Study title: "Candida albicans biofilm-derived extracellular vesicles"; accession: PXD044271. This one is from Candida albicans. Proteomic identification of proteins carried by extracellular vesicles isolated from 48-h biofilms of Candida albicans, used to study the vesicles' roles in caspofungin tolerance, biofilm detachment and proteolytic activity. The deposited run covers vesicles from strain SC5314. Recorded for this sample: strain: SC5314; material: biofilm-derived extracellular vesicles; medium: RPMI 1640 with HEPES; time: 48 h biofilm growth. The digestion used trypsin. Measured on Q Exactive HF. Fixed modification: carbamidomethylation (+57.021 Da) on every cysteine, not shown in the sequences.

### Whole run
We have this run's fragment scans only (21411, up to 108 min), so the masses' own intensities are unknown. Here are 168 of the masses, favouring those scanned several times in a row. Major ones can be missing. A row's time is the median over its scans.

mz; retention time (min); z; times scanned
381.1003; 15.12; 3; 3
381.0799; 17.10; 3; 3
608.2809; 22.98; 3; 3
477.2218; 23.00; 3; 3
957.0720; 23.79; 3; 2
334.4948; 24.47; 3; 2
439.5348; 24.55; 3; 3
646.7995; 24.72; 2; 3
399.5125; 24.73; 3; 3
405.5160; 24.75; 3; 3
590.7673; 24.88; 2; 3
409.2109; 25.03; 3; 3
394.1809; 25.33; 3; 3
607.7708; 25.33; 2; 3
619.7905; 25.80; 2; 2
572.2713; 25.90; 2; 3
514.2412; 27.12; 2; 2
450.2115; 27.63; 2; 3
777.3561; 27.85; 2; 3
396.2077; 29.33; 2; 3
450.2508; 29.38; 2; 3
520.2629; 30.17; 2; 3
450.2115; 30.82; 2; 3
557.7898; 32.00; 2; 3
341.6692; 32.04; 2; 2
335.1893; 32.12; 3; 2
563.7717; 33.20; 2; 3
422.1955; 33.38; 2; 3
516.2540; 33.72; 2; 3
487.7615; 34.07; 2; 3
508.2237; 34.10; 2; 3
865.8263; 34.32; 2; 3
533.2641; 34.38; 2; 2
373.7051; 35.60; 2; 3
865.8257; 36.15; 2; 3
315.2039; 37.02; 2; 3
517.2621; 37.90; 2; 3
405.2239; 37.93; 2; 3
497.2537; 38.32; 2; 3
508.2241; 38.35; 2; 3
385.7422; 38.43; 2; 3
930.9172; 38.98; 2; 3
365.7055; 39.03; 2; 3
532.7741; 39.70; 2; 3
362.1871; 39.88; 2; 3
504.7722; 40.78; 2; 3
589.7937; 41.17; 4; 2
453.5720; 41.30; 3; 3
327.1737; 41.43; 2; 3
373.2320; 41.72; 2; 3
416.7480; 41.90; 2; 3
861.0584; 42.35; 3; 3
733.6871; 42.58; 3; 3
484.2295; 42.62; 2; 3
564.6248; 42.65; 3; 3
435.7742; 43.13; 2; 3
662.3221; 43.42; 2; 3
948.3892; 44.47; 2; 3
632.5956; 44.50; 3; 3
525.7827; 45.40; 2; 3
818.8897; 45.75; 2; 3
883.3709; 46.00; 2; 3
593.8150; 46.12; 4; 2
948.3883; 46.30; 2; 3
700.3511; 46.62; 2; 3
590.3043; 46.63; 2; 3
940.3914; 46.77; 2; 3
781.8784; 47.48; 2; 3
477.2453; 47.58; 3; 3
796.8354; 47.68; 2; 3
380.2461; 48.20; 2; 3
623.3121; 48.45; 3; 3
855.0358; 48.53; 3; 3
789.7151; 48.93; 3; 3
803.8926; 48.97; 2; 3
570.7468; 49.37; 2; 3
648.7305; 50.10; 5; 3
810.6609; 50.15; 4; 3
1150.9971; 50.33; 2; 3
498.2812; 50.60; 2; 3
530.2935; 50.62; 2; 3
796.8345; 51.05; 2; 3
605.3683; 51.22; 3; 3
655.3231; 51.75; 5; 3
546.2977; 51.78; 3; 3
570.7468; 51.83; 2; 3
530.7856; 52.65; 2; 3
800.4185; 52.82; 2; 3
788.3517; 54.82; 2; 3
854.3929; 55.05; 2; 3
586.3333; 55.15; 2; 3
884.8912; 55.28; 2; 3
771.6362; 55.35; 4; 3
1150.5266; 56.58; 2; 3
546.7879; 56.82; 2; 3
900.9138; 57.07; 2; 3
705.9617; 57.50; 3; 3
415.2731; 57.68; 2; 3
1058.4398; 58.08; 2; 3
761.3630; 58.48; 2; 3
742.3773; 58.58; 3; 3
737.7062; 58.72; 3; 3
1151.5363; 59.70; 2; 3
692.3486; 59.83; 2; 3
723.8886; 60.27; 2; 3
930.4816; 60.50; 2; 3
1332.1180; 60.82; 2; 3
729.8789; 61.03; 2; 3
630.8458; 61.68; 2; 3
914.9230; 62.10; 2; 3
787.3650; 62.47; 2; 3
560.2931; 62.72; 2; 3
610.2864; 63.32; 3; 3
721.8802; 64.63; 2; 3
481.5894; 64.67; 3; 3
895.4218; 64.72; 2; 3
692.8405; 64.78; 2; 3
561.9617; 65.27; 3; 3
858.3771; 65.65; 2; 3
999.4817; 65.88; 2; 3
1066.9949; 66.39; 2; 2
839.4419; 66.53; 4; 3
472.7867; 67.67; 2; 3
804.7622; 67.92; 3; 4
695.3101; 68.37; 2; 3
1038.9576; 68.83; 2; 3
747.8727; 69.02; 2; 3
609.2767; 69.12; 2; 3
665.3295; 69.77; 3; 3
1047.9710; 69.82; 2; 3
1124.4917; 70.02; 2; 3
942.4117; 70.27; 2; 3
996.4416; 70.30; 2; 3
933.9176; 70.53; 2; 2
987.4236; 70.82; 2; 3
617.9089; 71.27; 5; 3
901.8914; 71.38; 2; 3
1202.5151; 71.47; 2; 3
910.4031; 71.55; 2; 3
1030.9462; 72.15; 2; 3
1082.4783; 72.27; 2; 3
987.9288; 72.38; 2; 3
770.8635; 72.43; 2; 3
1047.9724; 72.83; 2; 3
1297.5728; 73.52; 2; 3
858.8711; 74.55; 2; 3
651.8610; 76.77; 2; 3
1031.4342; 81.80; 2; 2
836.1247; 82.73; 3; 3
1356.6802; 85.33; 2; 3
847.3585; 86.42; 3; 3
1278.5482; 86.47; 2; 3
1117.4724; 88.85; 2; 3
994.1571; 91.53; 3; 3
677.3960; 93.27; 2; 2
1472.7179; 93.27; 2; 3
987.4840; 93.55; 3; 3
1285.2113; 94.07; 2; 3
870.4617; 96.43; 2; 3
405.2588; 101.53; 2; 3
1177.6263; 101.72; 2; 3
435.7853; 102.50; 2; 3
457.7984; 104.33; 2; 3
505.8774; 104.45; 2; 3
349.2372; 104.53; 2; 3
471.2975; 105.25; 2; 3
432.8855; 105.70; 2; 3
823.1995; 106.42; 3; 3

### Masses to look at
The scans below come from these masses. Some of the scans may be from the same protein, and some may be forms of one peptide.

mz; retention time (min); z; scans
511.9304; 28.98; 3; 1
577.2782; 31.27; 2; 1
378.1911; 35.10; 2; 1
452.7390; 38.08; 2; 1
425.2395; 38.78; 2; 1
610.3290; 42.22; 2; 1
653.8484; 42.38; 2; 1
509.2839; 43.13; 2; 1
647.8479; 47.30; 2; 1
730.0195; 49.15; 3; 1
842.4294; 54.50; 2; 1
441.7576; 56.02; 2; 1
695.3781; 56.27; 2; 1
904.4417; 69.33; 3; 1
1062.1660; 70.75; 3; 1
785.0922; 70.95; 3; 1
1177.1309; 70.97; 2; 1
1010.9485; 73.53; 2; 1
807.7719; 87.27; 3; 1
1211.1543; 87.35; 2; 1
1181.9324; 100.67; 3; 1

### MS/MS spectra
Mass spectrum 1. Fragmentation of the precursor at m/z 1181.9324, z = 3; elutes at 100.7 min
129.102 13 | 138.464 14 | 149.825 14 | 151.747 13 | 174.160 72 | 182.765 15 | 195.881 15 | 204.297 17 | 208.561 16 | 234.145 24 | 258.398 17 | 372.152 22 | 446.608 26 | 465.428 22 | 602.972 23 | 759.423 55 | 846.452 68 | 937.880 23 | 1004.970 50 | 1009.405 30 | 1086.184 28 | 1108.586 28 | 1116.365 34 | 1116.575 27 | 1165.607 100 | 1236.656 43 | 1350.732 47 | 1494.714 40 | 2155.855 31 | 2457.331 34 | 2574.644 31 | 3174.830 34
Identified fragments: 234.145 is y2, 759.423 is y7, 846.452 is y8, 1108.586 is y10, 1165.607 is y11, 129.102 is y1-H2O, 372.152 is internal-GNEA
Sequence: YGQSNGWDVFNLLTIGNEAIIAGYVSPSELVSK selected as M+2 (prob. 50%); or YGQSN(deam)GWDVFNLLTIGNEAIIAGYVSPSELVSK selected as M+1 (prob. 5%); or another sequence or form (prob. 45%)
Deamidation and a 13C precursor both add about 1 Da.

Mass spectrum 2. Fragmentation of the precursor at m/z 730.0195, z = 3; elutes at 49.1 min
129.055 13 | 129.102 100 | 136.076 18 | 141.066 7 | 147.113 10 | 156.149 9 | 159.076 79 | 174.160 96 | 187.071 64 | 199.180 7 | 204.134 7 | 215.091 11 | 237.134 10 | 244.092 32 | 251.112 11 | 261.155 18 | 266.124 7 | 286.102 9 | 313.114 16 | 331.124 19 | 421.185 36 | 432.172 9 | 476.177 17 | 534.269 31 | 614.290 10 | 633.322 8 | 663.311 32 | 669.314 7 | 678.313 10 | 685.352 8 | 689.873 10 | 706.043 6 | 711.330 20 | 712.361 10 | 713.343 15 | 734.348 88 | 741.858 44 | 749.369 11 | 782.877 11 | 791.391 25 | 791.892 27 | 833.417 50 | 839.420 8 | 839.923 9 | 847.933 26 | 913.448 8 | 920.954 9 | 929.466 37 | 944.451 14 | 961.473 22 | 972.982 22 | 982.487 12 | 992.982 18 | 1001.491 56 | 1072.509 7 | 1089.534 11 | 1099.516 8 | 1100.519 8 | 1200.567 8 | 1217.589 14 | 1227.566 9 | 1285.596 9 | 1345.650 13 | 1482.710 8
Identified fragments: 147.113 is y1, 204.134 is y2, 261.155 is y3, 421.185 is y4, 534.269 is y5, 663.311 is y6, 734.348 is y7, 833.417 is y8, 961.473 is y9, 1089.534 is y10, 1217.589 is y11, 1345.650 is y12, 1482.710 is y13, 741.858 is y13 2+, 791.391 is y14 2+, 847.933 is y15 2+, 929.466 is y16 2+, 972.982 is y17 2+, 1001.491 is y18 2+, 187.071 is b2, 244.092 is b3, 331.124 is b4, 1099.516 is b10, 1227.566 is b11, 614.290 is b11 2+, 678.313 is b12 2+, 129.102 is y1-H2O, 944.451 is y9-NH3, 1072.509 is y10-NH3, 1200.567 is y11-NH3, 782.877 is y14-NH3 2+, 839.420 is y15-NH3 2+, 920.954 is y16-NH3 2+, 313.114 is b4-H2O, 476.177 is b5-H2O, 669.314 is b12-H2O 2+, 159.076 is a2, 237.134 is internal-VH, 266.124 is internal-HQ, 136.076 is imm(Y), 791.892 is y14 2+ isotope, 839.923 is y15-NH3 2+ isotope, 1100.519 is b10 isotope
Sequence: DAGSYIVHQQQQVAEICGGK (prob. 99%)

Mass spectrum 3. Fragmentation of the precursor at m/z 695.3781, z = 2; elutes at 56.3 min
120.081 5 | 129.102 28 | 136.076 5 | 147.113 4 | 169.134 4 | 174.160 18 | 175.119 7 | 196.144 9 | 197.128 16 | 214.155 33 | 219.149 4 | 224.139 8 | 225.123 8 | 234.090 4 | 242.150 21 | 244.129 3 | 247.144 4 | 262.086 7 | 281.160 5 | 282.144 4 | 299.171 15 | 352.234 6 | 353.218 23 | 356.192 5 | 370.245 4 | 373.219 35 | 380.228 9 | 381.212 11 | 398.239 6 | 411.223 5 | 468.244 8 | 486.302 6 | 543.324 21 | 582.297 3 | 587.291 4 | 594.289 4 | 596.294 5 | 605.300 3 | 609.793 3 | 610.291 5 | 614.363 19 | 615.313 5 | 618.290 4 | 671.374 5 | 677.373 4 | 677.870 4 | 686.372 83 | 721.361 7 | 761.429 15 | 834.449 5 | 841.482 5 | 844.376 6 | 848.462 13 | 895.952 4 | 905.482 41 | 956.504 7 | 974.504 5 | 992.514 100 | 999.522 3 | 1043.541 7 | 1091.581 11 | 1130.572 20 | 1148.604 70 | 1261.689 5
Identified fragments: 175.119 is y1, 373.219 is y3, 486.302 is y4, 543.324 is y5, 614.363 is y6, 761.429 is y7, 848.462 is y8, 905.482 is y9, 992.514 is y10, 1091.581 is y11, 1148.604 is y12, 1261.689 is y13, 242.150 is b2, 299.171 is b3, 398.239 is b4, 356.192 is y3-NH3, 974.504 is y10-H2O, 224.139 is b2-H2O, 225.123 is b2-NH3, 281.160 is b3-H2O, 282.144 is b3-NH3, 380.228 is b4-H2O, 468.244 is b5-NH3, 999.522 is b11-H2O, 214.155 is a2, 370.245 is a4, 686.372 is precursor-H2O 2+, 244.129 is internal-GVS, 120.081 is imm(F)
Sequence: QLGVSGSFAGLPTR (prob. 99%)

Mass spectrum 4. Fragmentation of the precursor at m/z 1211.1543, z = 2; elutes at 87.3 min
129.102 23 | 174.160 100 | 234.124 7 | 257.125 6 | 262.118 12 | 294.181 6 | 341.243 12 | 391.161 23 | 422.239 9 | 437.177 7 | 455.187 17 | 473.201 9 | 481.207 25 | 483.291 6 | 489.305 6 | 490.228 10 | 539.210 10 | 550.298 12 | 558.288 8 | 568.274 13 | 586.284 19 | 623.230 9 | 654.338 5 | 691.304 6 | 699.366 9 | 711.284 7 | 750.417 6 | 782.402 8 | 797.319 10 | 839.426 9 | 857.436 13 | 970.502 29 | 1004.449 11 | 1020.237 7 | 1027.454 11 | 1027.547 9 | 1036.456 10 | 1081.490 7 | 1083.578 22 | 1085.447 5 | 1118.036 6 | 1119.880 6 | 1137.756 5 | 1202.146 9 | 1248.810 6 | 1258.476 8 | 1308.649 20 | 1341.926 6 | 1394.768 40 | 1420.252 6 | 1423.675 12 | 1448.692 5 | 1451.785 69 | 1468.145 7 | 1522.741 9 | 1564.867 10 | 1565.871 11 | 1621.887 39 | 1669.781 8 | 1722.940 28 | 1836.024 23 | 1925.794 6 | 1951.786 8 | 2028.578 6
Identified fragments: 294.181 is y2, 422.239 is y4, 550.298 is y5, 750.417 is y7, 1083.578 is y10, 1394.768 is y13, 1564.867 is y15, 1621.887 is y16, 1722.940 is y17, 1836.024 is y18, 473.201 is b6, 586.284 is b7, 699.366 is b8, 857.436 is b10, 1027.547 is b12, 129.102 is y1-H2O, 455.187 is b6-H2O, 568.274 is b7-H2O, 782.402 is b9-H2O, 839.426 is b10-H2O, 558.288 is a7, 1202.146 is precursor-H2O 2+, 257.125 is internal-QGA, 1565.871 is y15 isotope
Sequence: SEGAGALLTGLGPTILGYSLQGAFK (prob. 99%)

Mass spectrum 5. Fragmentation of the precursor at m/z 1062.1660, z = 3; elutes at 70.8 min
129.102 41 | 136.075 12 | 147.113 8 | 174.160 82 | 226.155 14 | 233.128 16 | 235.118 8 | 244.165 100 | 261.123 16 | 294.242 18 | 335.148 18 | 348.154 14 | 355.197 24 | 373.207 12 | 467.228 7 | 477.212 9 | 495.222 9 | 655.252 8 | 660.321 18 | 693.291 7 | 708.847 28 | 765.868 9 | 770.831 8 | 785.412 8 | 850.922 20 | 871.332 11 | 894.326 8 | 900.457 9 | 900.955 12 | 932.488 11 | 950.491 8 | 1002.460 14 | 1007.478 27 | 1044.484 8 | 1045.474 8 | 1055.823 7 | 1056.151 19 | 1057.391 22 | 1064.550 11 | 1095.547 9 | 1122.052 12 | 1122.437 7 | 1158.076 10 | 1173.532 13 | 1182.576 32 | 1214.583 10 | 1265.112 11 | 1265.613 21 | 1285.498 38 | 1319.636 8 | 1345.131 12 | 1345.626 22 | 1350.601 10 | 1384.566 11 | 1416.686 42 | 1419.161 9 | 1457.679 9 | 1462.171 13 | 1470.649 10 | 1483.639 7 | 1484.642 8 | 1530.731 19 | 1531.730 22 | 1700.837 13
Identified fragments: 147.113 is y1, 244.165 is y2, 373.207 is y3, 785.412 is y7, 932.488 is y8, 1095.547 is y9, 1182.576 is y10, 1319.636 is y11, 660.321 is y11 2+, 1416.686 is y12, 708.847 is y12 2+, 1530.731 is y13, 765.868 is y13 2+, 1700.837 is y15, 850.922 is y15 2+, 900.457 is y16 2+, 1214.583 is y22 2+, 1265.112 is y23 2+, 1345.131 is y24 2+, 1462.171 is y26 2+, 1007.478 is y27 3+, 261.123 is b2, 348.154 is b3, 495.222 is b4, 655.252 is b5, 871.332 is b7, 1057.391 is b9, 1285.498 is b11, 1384.566 is b12, 1483.639 is b13, 1470.649 is b26 2+, 129.102 is y1-H2O, 226.155 is y2-H2O, 355.197 is y3-H2O, 477.212 is b4-H2O, 233.128 is a2, 467.228 is a4, 1055.823 is precursor-H2O 3+, 1056.151 is precursor-NH3 3+, 235.118 is internal-PH, 136.075 is imm(Y), 900.955 is y16 2+ isotope, 1265.613 is y23 2+ isotope, 1345.626 is y24 2+ isotope, 1484.642 is b13 isotope, 1531.730 is y13 isotope
Sequence: YPSFCTDADIDVVGINPHSYFNANIEPK selected as M+1 (prob. 95%)

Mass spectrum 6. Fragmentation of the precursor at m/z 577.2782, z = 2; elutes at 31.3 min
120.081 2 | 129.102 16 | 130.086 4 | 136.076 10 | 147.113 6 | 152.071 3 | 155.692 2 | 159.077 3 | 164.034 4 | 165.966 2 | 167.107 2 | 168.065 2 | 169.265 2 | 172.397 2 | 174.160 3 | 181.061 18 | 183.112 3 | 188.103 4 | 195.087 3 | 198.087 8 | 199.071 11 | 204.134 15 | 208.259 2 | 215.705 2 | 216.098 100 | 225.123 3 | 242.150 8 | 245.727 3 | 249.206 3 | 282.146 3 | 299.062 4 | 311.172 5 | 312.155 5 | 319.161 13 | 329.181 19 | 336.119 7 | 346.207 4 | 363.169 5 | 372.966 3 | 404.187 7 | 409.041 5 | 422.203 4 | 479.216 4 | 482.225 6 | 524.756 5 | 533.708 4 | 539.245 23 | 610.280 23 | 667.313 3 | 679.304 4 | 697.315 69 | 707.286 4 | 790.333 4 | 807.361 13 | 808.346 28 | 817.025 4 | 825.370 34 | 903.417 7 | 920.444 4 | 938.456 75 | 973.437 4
Identified fragments: 147.113 is y1, 204.134 is y2, 319.161 is y3, 482.225 is y4, 539.245 is y5, 610.280 is y6, 697.315 is y7, 825.370 is y8, 938.456 is y9, 216.098 is b2, 329.181 is b3, 129.102 is y1-H2O, 130.086 is y1-NH3, 679.304 is y7-H2O, 807.361 is y8-H2O, 808.346 is y8-NH3, 404.187 is y8-H2O 2+, 920.444 is y9-H2O, 524.756 is y10-H2O 2+, 198.087 is b2-H2O, 199.071 is b2-NH3, 311.172 is b3-H2O, 312.155 is b3-NH3, 188.103 is a2, 159.077 is internal-SA, 242.150 is internal-QL, 336.119 is internal-GYN(deam), 136.076 is imm(Y)
Sequence: SQLQSAGYN(deam)GK (prob. 99%)

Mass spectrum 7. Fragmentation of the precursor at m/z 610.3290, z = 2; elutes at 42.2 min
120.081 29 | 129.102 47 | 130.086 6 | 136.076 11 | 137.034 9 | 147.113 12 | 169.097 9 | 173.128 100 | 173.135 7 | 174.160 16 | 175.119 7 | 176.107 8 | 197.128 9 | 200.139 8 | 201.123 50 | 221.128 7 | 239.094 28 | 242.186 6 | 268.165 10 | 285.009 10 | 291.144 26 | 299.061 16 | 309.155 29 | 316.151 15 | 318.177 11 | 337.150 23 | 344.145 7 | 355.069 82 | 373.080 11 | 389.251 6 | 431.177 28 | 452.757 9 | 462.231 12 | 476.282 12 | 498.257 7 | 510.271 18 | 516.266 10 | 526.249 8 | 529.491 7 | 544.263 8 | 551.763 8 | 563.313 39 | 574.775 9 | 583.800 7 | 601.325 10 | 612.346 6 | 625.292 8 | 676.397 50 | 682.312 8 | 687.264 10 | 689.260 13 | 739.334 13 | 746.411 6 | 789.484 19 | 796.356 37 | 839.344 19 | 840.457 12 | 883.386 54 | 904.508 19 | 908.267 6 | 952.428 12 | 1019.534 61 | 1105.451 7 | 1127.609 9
Identified fragments: 147.113 is y1, 389.251 is y3, 476.282 is y4, 563.313 is y5, 676.397 is y6, 789.484 is y7, 904.508 is y8, 452.757 is y8 2+, 1019.534 is y9, 510.271 is y9 2+, 201.123 is b2, 316.151 is b3, 431.177 is b4, 544.263 is b5, 129.102 is y1-H2O, 130.086 is y1-NH3, 526.249 is b5-H2O, 173.128 is a2, 516.266 is a5, 601.325 is precursor-H2O 2+, 344.145 is internal-LDD
Sequence: SLDDIISSNKK (prob. 99%)

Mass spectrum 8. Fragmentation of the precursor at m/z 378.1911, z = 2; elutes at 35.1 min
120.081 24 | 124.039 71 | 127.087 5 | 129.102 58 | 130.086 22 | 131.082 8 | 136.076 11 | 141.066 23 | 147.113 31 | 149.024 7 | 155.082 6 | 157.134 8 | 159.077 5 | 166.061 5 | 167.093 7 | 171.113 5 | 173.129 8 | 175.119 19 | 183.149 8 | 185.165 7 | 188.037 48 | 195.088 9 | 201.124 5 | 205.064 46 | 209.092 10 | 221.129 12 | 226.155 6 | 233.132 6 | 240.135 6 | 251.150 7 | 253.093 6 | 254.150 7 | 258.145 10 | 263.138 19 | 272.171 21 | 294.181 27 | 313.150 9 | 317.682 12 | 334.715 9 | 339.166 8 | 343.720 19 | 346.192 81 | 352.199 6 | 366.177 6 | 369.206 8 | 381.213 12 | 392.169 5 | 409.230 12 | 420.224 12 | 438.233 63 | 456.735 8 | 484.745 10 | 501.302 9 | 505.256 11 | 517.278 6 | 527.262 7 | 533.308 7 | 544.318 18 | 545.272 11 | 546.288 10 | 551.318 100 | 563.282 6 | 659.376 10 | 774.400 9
Identified fragments: 147.113 is y1, 294.181 is y2, 381.213 is y3, 438.233 is y4, 551.318 is y5, 205.064 is b2, 129.102 is y1-H2O, 130.086 is y1-NH3, 420.224 is y4-H2O, 533.308 is y5-H2O, 141.066 is b2-CH4SO, 254.150 is b3-CH4SO, 545.272 is b6-CH4SO, 346.192 is precursor-CH4SO 2+, 240.135 is internal-LGS-H2O, 258.145 is internal-LGS, 120.081 is imm(F)
Sequence: GM(ox)LGSFK (prob. 99%)

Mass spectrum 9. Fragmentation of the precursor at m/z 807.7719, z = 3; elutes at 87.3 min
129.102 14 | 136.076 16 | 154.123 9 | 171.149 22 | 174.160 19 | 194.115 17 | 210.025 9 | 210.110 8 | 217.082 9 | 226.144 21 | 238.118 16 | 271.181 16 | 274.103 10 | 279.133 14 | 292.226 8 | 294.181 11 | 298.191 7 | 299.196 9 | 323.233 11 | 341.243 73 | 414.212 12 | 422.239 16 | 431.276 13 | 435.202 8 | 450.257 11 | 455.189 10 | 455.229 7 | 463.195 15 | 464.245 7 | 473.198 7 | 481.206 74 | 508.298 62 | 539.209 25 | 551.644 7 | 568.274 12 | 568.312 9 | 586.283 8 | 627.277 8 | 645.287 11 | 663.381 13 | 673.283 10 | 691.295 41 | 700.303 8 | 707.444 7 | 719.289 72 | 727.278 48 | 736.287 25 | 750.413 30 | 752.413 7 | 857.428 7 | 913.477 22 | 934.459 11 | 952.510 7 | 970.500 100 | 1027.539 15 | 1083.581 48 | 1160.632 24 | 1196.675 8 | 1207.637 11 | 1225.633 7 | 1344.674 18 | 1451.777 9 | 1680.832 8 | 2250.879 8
The same neutral mass as scan 4, in a different charge state and at about the same time. Shared peaks include scan 4's b6, b7, b10, b12, y2, y4, y7 and y10.
Identified fragments: 294.181 is y2, 422.239 is y4, 663.381 is y6, 750.413 is y7, 913.477 is y8, 970.500 is y9, 1083.581 is y10, 1196.675 is y11, 1451.777 is y14, 217.082 is b2, 274.103 is b3, 473.198 is b6, 586.283 is b7, 857.428 is b10, 1027.539 is b12, 1225.633 is b14, 129.102 is y1-H2O, 455.189 is b6-H2O, 568.274 is b7-H2O, 952.510 is b11-H2O, 1207.637 is b14-H2O, 136.076 is imm(Y)
Sequence: SEGAGALLTGLGPTILGYSLQGAFK (prob. 99%)

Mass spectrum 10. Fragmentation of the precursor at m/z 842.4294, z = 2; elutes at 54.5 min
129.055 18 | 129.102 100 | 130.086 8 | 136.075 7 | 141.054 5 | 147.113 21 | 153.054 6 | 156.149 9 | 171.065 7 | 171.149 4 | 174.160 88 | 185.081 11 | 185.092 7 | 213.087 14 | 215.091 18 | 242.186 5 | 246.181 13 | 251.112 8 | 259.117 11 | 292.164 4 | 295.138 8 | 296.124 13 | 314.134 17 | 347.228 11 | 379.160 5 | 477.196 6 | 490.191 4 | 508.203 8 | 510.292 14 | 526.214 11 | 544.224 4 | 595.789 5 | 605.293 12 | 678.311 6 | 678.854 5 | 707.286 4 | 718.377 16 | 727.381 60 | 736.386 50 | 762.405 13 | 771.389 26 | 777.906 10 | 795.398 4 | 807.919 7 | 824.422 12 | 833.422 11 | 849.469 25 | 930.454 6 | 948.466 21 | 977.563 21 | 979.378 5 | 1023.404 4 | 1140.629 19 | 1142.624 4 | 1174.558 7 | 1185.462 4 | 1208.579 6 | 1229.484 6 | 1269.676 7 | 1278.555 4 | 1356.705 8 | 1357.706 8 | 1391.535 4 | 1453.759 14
Identified fragments: 147.113 is y1, 246.181 is y2, 347.228 is y3, 510.292 is y4, 736.386 is y6, 849.469 is y7, 977.563 is y8, 1140.629 is y9, 1269.676 is y10, 1356.705 is y11, 678.854 is y11 2+, 1453.759 is y12, 727.381 is y12 2+, 777.906 is y13 2+, 544.224 is b5, 707.286 is b6, 948.466 is b8, 1174.558 is b10, 129.102 is y1-H2O, 130.086 is y1-NH3, 718.377 is y6-H2O, 213.087 is b2-H2O, 526.214 is b5-H2O, 930.454 is b8-H2O, 833.422 is precursor-H2O 2+, 185.092 is internal-PS, 242.186 is internal-KL, 292.164 is internal-YK, 296.124 is internal-PSE-H2O, 314.134 is internal-PSE, 477.196 is internal-PSEY, 605.293 is internal-PSEYK, 136.075 is imm(Y), 1357.706 is y11 isotope
Sequence: (ac)-STPSEYKLPEYTVK (prob. 99%)

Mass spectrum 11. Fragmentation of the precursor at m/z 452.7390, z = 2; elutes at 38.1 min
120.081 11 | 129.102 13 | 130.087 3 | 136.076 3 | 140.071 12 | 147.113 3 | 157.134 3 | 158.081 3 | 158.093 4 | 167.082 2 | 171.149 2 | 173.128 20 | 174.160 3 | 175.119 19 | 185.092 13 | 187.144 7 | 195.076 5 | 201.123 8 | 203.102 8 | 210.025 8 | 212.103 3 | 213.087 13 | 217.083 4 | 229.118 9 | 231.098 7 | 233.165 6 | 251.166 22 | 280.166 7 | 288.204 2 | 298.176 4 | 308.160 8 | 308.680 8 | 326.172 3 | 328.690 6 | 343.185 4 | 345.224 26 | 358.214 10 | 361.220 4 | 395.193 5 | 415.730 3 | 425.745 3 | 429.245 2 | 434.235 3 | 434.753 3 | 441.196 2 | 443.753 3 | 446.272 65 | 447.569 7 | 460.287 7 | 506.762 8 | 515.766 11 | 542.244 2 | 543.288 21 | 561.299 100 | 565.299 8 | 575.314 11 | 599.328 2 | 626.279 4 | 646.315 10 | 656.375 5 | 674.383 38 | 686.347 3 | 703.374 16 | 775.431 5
Identified fragments: 175.119 is y1, 288.204 is y2, 345.224 is y3, 446.272 is y4, 561.299 is y5, 674.383 is y6, 775.431 is y7, 231.098 is b2, 158.093 is y1-NH3, 429.245 is y4-NH3, 543.288 is y5-H2O, 656.375 is y6-H2O, 328.690 is y6-H2O 2+, 213.087 is b2-H2O, 326.172 is b3-H2O, 441.196 is b4-H2O, 542.244 is b5-H2O, 203.102 is a2, 217.083 is internal-DT, 229.118 is internal-ID
Sequence: ETIDTGIR (prob. 99%)
Probably co-isolated: SLQDVSVR (2+), giving 201.123 is b2, 361.220 is y3, 460.287 is y4, 575.314 is y5, 703.374 is y6

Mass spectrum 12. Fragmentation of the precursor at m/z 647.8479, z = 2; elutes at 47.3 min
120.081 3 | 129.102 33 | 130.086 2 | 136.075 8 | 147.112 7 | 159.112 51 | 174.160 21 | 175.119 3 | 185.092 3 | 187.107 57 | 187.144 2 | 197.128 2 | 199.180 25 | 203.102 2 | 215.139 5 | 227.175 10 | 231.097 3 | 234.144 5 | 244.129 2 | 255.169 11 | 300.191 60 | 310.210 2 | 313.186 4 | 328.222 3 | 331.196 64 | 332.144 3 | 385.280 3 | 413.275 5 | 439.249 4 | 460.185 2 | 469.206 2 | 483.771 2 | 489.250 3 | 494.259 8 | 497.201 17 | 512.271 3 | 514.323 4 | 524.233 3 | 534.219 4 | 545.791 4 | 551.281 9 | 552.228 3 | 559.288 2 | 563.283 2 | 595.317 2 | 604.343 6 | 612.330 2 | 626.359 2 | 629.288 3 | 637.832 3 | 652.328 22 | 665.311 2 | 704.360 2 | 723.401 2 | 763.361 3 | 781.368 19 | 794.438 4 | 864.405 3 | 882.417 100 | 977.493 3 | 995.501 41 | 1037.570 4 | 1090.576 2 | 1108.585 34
Identified fragments: 147.112 is y1, 234.144 is y2, 331.196 is y3, 494.259 is y4, 551.281 is y5, 652.328 is y6, 781.368 is y7, 882.417 is y8, 995.501 is y9, 1108.585 is y10, 187.107 is b2, 300.191 is b3, 413.275 is b4, 514.323 is b5, 129.102 is y1-H2O, 130.086 is y1-NH3, 313.186 is y3-H2O, 763.361 is y7-H2O, 864.405 is y8-H2O, 977.493 is y9-H2O, 489.250 is y9-H2O 2+, 1090.576 is y10-H2O, 545.791 is y10-H2O 2+, 159.112 is a2, 385.280 is a4, 185.092 is internal-PS, 187.144 is internal-IT-CO, 197.128 is internal-IT-H2O, 199.180 is internal-LI-CO, 203.102 is internal-TE-CO, 215.139 is internal-IT, 227.175 is internal-LI, 231.097 is internal-TE, 310.210 is internal-LIT-H2O, 328.222 is internal-LIT, 332.144 is internal-TET, 136.075 is imm(Y)
Sequence: SVLITETGYPSK (prob. 99%)

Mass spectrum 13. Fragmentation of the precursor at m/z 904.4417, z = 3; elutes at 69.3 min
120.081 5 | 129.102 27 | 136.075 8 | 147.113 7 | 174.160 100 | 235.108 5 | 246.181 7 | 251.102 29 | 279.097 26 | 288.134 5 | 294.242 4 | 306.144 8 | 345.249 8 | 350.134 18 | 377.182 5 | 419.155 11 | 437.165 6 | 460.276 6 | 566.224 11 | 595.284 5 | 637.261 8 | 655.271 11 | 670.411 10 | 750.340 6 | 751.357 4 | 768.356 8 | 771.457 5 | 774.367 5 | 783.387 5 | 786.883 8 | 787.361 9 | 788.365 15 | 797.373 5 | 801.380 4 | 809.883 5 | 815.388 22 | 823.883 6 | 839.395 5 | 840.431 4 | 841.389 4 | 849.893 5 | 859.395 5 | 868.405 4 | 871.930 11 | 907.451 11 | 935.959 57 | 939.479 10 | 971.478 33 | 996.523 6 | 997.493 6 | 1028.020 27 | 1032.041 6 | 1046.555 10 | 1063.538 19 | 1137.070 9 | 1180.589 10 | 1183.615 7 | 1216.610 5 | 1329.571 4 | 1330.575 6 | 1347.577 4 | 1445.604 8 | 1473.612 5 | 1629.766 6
Identified fragments: 147.113 is y1, 246.181 is y2, 345.249 is y3, 460.276 is y4, 670.411 is y6, 771.457 is y7, 1046.555 is y10, 1183.615 is y11, 786.883 is y15 2+, 1629.766 is y16, 815.388 is y16 2+, 871.930 is y17 2+, 907.451 is y18 2+, 935.959 is y19 2+, 971.478 is y20 2+, 1028.020 is y21 2+, 1063.538 is y22 2+, 1137.070 is y23 2+, 1180.589 is y24 2+, 279.097 is b2, 350.134 is b3, 437.165 is b4, 655.271 is b6, 768.356 is b7, 839.395 is b8, 129.102 is y1-H2O, 783.387 is y16-CH4SO 2+, 939.479 is y20-CH4SO 2+, 419.155 is b4-H2O, 566.224 is b5-H2O, 637.261 is b6-H2O, 750.340 is b7-H2O, 251.102 is a2, 235.108 is internal-YA, 288.134 is internal-ASF-H2O, 306.144 is internal-ASF, 377.182 is internal-ASFA, 120.081 is imm(F), 136.075 is imm(Y)
Sequence: DYASFALAGAIGCGATHGAM(ox)TPIDVVK selected as M+2 (prob. 99%)

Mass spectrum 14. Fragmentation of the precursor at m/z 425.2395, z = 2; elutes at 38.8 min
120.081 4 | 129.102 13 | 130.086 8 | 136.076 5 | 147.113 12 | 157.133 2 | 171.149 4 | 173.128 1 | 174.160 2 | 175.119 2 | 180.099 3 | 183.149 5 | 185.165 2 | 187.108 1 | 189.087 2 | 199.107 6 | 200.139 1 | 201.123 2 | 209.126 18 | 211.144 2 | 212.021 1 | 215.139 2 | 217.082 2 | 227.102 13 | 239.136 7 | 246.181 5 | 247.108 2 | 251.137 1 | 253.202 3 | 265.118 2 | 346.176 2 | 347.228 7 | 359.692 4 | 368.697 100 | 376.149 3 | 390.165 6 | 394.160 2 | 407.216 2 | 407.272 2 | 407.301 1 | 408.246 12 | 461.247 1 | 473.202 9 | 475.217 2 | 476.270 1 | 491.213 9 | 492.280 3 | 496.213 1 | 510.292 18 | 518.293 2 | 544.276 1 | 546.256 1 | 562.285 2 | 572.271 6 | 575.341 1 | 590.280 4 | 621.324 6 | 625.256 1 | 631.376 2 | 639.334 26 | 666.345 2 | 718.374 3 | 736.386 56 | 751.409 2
Against scan 10, this peptide measures about 834.38 Da lighter. Recurring here: that scan's y1, y2, y3, y4 and y6.
Identified fragments: 147.113 is y1, 246.181 is y2, 347.228 is y3, 510.292 is y4, 639.334 is y5, 736.386 is y6, 368.697 is y6 2+, 211.144 is b2, 129.102 is y1-H2O, 130.086 is y1-NH3, 492.280 is y4-H2O, 621.324 is y5-H2O, 718.374 is y6-H2O, 359.692 is y6-H2O 2+, 183.149 is a2, 173.128 is internal-TV-CO, 199.107 is internal-PE-CO, 201.123 is internal-TV, 227.102 is internal-PE, 247.108 is internal-YT-H2O, 265.118 is internal-YT, 376.149 is internal-EYT-H2O, 390.165 is internal-PEY, 394.160 is internal-EYT, 491.213 is internal-PEYT, 590.280 is internal-PEYTV, 136.076 is imm(Y)
Sequence: LPEYTVK (prob. 99%)

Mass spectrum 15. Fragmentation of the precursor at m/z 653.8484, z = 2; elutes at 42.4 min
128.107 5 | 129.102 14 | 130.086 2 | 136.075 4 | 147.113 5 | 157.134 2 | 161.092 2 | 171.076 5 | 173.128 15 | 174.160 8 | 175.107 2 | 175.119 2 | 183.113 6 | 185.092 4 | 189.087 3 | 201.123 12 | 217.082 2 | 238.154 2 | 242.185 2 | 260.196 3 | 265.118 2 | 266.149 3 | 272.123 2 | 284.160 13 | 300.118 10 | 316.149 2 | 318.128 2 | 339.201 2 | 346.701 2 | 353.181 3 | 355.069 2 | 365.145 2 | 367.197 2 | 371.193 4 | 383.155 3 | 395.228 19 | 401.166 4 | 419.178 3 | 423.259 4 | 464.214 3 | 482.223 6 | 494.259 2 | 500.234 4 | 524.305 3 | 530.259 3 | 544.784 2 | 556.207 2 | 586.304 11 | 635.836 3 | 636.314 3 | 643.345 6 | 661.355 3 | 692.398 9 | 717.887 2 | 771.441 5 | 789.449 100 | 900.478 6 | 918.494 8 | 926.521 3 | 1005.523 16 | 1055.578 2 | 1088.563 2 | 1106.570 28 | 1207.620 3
Identified fragments: 147.113 is y1, 260.196 is y2, 423.259 is y3, 524.305 is y4, 692.398 is y6, 346.701 is y6 2+, 789.449 is y7, 395.228 is y7 2+, 918.494 is y8, 1005.523 is y9, 1106.570 is y10, 1207.620 is y11, 201.123 is b2, 129.102 is y1-H2O, 130.086 is y1-NH3, 242.185 is y2-H2O, 771.441 is y7-H2O, 900.478 is y8-H2O, 494.259 is y9-H2O 2+, 1088.563 is y10-H2O, 544.784 is y10-H2O 2+, 183.113 is b2-H2O, 284.160 is b3-H2O, 371.193 is b4-H2O, 500.234 is b5-H2O, 173.128 is a2, 161.092 is internal-TS-CO, 171.076 is internal-TS-H2O, 189.087 is internal-TS, 217.082 is internal-SE, 265.118 is internal-TY, 266.149 is internal-PPA, 300.118 is internal-TSE-H2O, 318.128 is internal-TSE, 367.197 is internal-PPAT, 419.178 is internal-TTSE, 530.259 is internal-PPATY, 643.345 is internal-PPATYL, 136.075 is imm(Y)
Sequence: VTTSEPPATYLK (prob. 99%)

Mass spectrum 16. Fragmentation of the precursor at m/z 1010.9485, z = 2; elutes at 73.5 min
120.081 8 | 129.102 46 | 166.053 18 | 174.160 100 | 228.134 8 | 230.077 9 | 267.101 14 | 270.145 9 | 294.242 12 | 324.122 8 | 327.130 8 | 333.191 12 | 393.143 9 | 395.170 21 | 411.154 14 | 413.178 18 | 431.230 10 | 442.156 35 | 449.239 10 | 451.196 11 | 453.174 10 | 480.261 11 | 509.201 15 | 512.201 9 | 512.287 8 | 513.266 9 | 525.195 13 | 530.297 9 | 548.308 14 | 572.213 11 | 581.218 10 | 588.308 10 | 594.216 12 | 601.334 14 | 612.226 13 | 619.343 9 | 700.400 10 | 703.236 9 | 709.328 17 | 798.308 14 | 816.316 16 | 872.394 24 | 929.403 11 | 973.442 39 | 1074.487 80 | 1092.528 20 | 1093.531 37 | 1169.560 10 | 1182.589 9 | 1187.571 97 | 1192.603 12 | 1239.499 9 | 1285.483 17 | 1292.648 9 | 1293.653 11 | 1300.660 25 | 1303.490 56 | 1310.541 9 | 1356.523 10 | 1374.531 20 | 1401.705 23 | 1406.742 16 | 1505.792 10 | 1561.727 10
Identified fragments: 333.191 is y2, 480.261 is y3, 709.328 is y5, 872.394 is y6, 973.442 is y7, 1074.487 is y8, 1187.571 is y9, 1300.660 is y10, 1401.705 is y11, 1561.727 is y12, 129.102 is y1-H2O, 1169.560 is y9-H2O, 327.130 is b4-H2O, 442.156 is b5-H2O, 703.236 is b7-H2O, 816.316 is b8-H2O, 929.403 is b9-H2O, 230.077 is internal-GGD, 393.143 is internal-YND, 120.081 is imm(F)
Sequence: ETGGDCTILTTYNDFWK (prob. 99%)

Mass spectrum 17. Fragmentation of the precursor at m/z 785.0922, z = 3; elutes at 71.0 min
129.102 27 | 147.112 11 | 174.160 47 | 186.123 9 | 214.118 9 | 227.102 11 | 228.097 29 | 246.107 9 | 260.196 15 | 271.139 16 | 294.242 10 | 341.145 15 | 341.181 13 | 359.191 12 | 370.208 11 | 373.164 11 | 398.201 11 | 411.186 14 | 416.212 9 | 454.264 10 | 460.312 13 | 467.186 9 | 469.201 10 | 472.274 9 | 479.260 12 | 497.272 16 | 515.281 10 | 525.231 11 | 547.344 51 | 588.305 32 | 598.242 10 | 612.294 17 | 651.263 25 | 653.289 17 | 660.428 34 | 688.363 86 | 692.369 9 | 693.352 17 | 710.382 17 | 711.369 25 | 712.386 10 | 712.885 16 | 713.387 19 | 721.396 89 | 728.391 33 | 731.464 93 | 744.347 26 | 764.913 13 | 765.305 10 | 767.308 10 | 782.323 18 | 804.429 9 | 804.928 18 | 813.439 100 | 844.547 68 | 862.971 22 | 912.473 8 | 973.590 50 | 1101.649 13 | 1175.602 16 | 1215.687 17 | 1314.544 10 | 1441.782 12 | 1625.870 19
Identified fragments: 147.112 is y1, 260.196 is y2, 460.312 is y4, 547.344 is y5, 660.428 is y6, 731.464 is y7, 844.547 is y8, 973.590 is y9, 1101.649 is y10, 1215.687 is y11, 1441.782 is y13, 721.396 is y13 2+, 764.913 is y14 2+, 1625.870 is y15, 813.439 is y15 2+, 862.971 is y16 2+, 246.107 is b3, 359.191 is b4, 416.212 is b5, 515.281 is b6, 728.391 is b8, 912.473 is b10, 129.102 is y1-H2O, 712.386 is y13-H2O 2+, 712.885 is y13-NH3 2+, 804.429 is y15-H2O 2+, 804.928 is y15-NH3 2+, 228.097 is b3-H2O, 341.181 is b4-H2O, 398.201 is b5-H2O, 497.272 is b6-H2O, 612.294 is b7-NH3, 710.382 is b8-H2O, 711.369 is b8-NH3, 186.123 is internal-VN-CO, 214.118 is internal-VN, 227.102 is internal-PE, 271.139 is internal-GVN, 341.145 is internal-PEN, 370.208 is internal-GVNV, 411.186 is internal-PSPE, 469.201 is internal-PENQ, 525.231 is internal-PSPEN, 598.242 is internal-PENQE, 653.289 is internal-PSPENQ, 713.387 is y13-NH3 2+ isotope
Sequence: GSTLGVNVPSPENQEIAISSIIK (prob. 99%)

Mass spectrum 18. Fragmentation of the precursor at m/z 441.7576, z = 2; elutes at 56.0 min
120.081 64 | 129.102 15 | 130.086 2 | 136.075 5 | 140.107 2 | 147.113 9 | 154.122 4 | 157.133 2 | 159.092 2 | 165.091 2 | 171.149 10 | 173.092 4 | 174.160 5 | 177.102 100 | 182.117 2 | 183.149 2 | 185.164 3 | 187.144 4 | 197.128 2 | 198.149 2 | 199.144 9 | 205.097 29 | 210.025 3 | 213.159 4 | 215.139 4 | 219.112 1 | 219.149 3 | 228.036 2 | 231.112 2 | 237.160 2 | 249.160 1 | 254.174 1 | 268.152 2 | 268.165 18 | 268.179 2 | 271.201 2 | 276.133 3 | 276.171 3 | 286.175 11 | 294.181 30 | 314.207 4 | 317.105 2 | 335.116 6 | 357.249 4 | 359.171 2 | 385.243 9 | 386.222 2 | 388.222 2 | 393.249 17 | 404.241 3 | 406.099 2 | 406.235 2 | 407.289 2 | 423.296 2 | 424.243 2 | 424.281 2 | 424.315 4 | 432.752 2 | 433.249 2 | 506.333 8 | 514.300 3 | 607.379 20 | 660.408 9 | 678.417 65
Identified fragments: 147.113 is y1, 294.181 is y2, 393.249 is y3, 506.333 is y4, 607.379 is y5, 678.417 is y6, 205.097 is b2, 276.133 is b3, 129.102 is y1-H2O, 130.086 is y1-NH3, 276.171 is y2-H2O, 660.408 is y6-H2O, 404.241 is y7-H2O 2+, 359.171 is b4-H2O, 177.102 is a2, 432.752 is precursor-H2O 2+, 173.092 is internal-AT, 185.164 is internal-IV-CO, 187.144 is internal-TI-CO, 197.128 is internal-TI-H2O, 213.159 is internal-IV, 215.139 is internal-TI, 219.112 is internal-FA, 268.165 is internal-ATI-H2O, 286.175 is internal-ATI, 314.207 is internal-TIV, 385.243 is internal-ATIV, 120.081 is imm(F)
Sequence: GFATIVFK (prob. 99%)

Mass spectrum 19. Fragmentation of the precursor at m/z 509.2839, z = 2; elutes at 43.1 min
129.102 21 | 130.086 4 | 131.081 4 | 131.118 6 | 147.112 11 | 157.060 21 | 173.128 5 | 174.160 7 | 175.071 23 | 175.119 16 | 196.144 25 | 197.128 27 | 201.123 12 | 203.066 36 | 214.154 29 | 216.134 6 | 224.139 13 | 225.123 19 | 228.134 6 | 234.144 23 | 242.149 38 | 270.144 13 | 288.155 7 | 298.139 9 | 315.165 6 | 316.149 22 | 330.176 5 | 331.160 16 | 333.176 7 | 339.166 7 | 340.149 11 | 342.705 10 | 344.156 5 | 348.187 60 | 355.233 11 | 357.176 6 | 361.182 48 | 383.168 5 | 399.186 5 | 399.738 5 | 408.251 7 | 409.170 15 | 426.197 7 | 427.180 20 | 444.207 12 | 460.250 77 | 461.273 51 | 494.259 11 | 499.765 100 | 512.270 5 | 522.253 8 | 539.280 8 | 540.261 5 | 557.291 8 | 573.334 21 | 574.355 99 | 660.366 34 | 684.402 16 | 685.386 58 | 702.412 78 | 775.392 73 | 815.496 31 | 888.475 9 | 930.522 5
Identified fragments: 147.112 is y1, 234.144 is y2, 348.187 is y3, 461.273 is y4, 574.355 is y5, 702.412 is y6, 815.496 is y7, 408.251 is y7 2+, 930.522 is y8, 203.066 is b2, 316.149 is b3, 444.207 is b4, 557.291 is b5, 129.102 is y1-H2O, 130.086 is y1-NH3, 216.134 is y2-H2O, 330.176 is y3-H2O, 331.160 is y3-NH3, 684.402 is y6-H2O, 685.386 is y6-NH3, 342.705 is y6-H2O 2+, 399.738 is y7-NH3 2+, 298.139 is b3-H2O, 426.197 is b4-H2O, 427.180 is b4-NH3, 539.280 is b5-H2O, 540.261 is b5-NH3, 175.071 is a2, 288.155 is a3, 228.134 is internal-IN, 315.165 is internal-INS, 355.233 is internal-IQL
Sequence: SDIQLINSK (prob. 99%)
Probably co-isolated: QLDSIVGER (2+), giving 175.119 is y1, 242.149 is b2, 357.176 is b3, 361.182 is y3, 460.250 is y4, 573.334 is y5, 660.366 is y6, 775.392 is y7, 888.475 is y8

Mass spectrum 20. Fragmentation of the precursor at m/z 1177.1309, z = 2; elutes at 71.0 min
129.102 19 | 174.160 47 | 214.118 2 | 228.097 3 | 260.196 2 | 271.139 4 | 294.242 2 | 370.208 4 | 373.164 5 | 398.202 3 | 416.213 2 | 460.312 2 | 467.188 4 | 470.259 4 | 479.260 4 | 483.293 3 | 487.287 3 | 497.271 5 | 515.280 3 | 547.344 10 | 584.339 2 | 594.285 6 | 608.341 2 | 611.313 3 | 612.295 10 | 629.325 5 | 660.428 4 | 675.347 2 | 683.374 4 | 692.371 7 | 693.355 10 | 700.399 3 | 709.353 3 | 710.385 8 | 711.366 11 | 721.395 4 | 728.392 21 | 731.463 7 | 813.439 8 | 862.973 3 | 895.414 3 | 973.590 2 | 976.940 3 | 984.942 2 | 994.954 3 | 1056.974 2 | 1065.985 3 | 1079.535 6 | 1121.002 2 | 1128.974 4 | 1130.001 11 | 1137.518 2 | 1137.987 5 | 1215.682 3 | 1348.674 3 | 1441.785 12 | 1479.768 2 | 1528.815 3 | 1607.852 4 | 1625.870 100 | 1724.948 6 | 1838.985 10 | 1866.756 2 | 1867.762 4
Same neutral mass as scan 17, in a different charge state and at about the same time. Recurring here: scan 17's y7, y9, y11, y13, y13 2+, y15, y15 2+ and y16 2+.
Identified fragments: 260.196 is y2, 460.312 is y4, 547.344 is y5, 660.428 is y6, 731.463 is y7, 973.590 is y9, 1215.682 is y11, 1441.785 is y13, 721.395 is y13 2+, 1528.815 is y14, 1625.870 is y15, 813.439 is y15 2+, 1724.948 is y16, 862.973 is y16 2+, 1838.985 is y17, 416.213 is b5, 515.280 is b6, 629.325 is b7, 728.392 is b8, 129.102 is y1-H2O, 1607.852 is y15-H2O, 228.097 is b3-H2O, 398.202 is b5-H2O, 497.271 is b6-H2O, 611.313 is b7-H2O, 612.295 is b7-NH3, 710.385 is b8-H2O, 711.366 is b8-NH3, 487.287 is a6, 700.399 is a8, 214.118 is internal-VN, 271.139 is internal-GVN, 370.208 is internal-GVNV
Sequence: GSTLGVNVPSPENQEIAISSIIK (prob. 99%)

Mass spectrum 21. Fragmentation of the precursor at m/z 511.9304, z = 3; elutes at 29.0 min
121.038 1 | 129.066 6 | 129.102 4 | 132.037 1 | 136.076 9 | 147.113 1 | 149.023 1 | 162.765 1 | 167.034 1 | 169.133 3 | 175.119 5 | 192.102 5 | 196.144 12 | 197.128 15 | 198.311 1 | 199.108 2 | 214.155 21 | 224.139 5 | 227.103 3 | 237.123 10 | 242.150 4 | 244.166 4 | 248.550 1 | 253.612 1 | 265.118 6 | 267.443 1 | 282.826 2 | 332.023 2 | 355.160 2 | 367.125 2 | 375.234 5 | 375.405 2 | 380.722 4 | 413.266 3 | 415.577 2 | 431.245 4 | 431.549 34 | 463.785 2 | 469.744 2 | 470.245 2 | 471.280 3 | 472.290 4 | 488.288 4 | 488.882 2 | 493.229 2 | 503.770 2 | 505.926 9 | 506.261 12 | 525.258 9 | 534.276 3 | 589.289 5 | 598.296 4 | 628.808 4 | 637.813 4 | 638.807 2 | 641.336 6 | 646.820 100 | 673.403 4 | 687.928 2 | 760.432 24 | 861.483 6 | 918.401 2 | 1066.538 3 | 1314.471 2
Identified fragments: none
Sequence: none found

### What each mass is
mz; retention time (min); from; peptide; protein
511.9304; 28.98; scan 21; no label; -
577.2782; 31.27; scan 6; SQLQSAGYN(deam)GK; SCW11
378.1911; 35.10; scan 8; GM(ox)LGSFK; MIR1
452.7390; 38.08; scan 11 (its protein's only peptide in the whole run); ETIDTGIR; Oxidoreductase (Q5AML3) (rests on one peptide)
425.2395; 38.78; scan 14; LPEYTVK; MIR1
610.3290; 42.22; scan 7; SLDDIISSNKK; RNA-binding protein (A0A1D8PK11)
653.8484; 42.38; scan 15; VTTSEPPATYLK; SCW11
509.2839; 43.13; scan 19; SDIQLINSK; SCW11
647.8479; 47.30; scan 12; SVLITETGYPSK; SCW11
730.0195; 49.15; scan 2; DAGSYIVHQQQQVAEICGGK; SCW11
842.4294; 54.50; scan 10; (ac)-STPSEYKLPEYTVK; MIR1
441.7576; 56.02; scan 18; GFATIVFK; RNA-binding protein (A0A1D8PK11)
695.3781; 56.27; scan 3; QLGVSGSFAGLPTR; MIR1
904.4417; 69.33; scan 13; DYASFALAGAIGCGATHGAM(ox)TPIDVVK selected as M+2; MIR1
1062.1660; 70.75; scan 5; YPSFCTDADIDVVGINPHSYFNANIEPK selected as M+1; SCW11
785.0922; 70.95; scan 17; GSTLGVNVPSPENQEIAISSIIK; SCW11
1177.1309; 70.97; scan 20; GSTLGVNVPSPENQEIAISSIIK; SCW11
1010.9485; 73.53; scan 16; ETGGDCTILTTYNDFWK; SCW11
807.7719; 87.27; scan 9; SEGAGALLTGLGPTILGYSLQGAFK; MIR1
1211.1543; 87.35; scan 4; SEGAGALLTGLGPTILGYSLQGAFK; MIR1
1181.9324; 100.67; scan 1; YGQSNGWDVFNLLTIGNEAIIAGYVSPSELVSK selected as M+2 (only a guess); SCW11, if the peptide is right

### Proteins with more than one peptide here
- Scans 2, 5, 6, 12, 15, 16, 17, 19 and 20: 8 peptides of Glucan endo-1\3-beta-D-glucosidase (SCW11, A0A1D8PNW1). These scans cover residues 267-275 and 366-488 of its 506 residues. Scan 1 may belong here too.
- Scans 3, 4, 8, 9, 10, 13 and 14: 6 peptides of Mitochondrial thiamine pyrophosphate carrier 1 (MIR1, Q5AP79). These scans cover residues 2-42, 55-61, 66-90 and 264-277 of its 307 residues.
- Scans 7 and 18: 2 peptides of RNA-binding protein (CAALFM_C304590WA, A0A1D8PK11). These scans cover residues 8-18 and 116-123 of its 227 residues.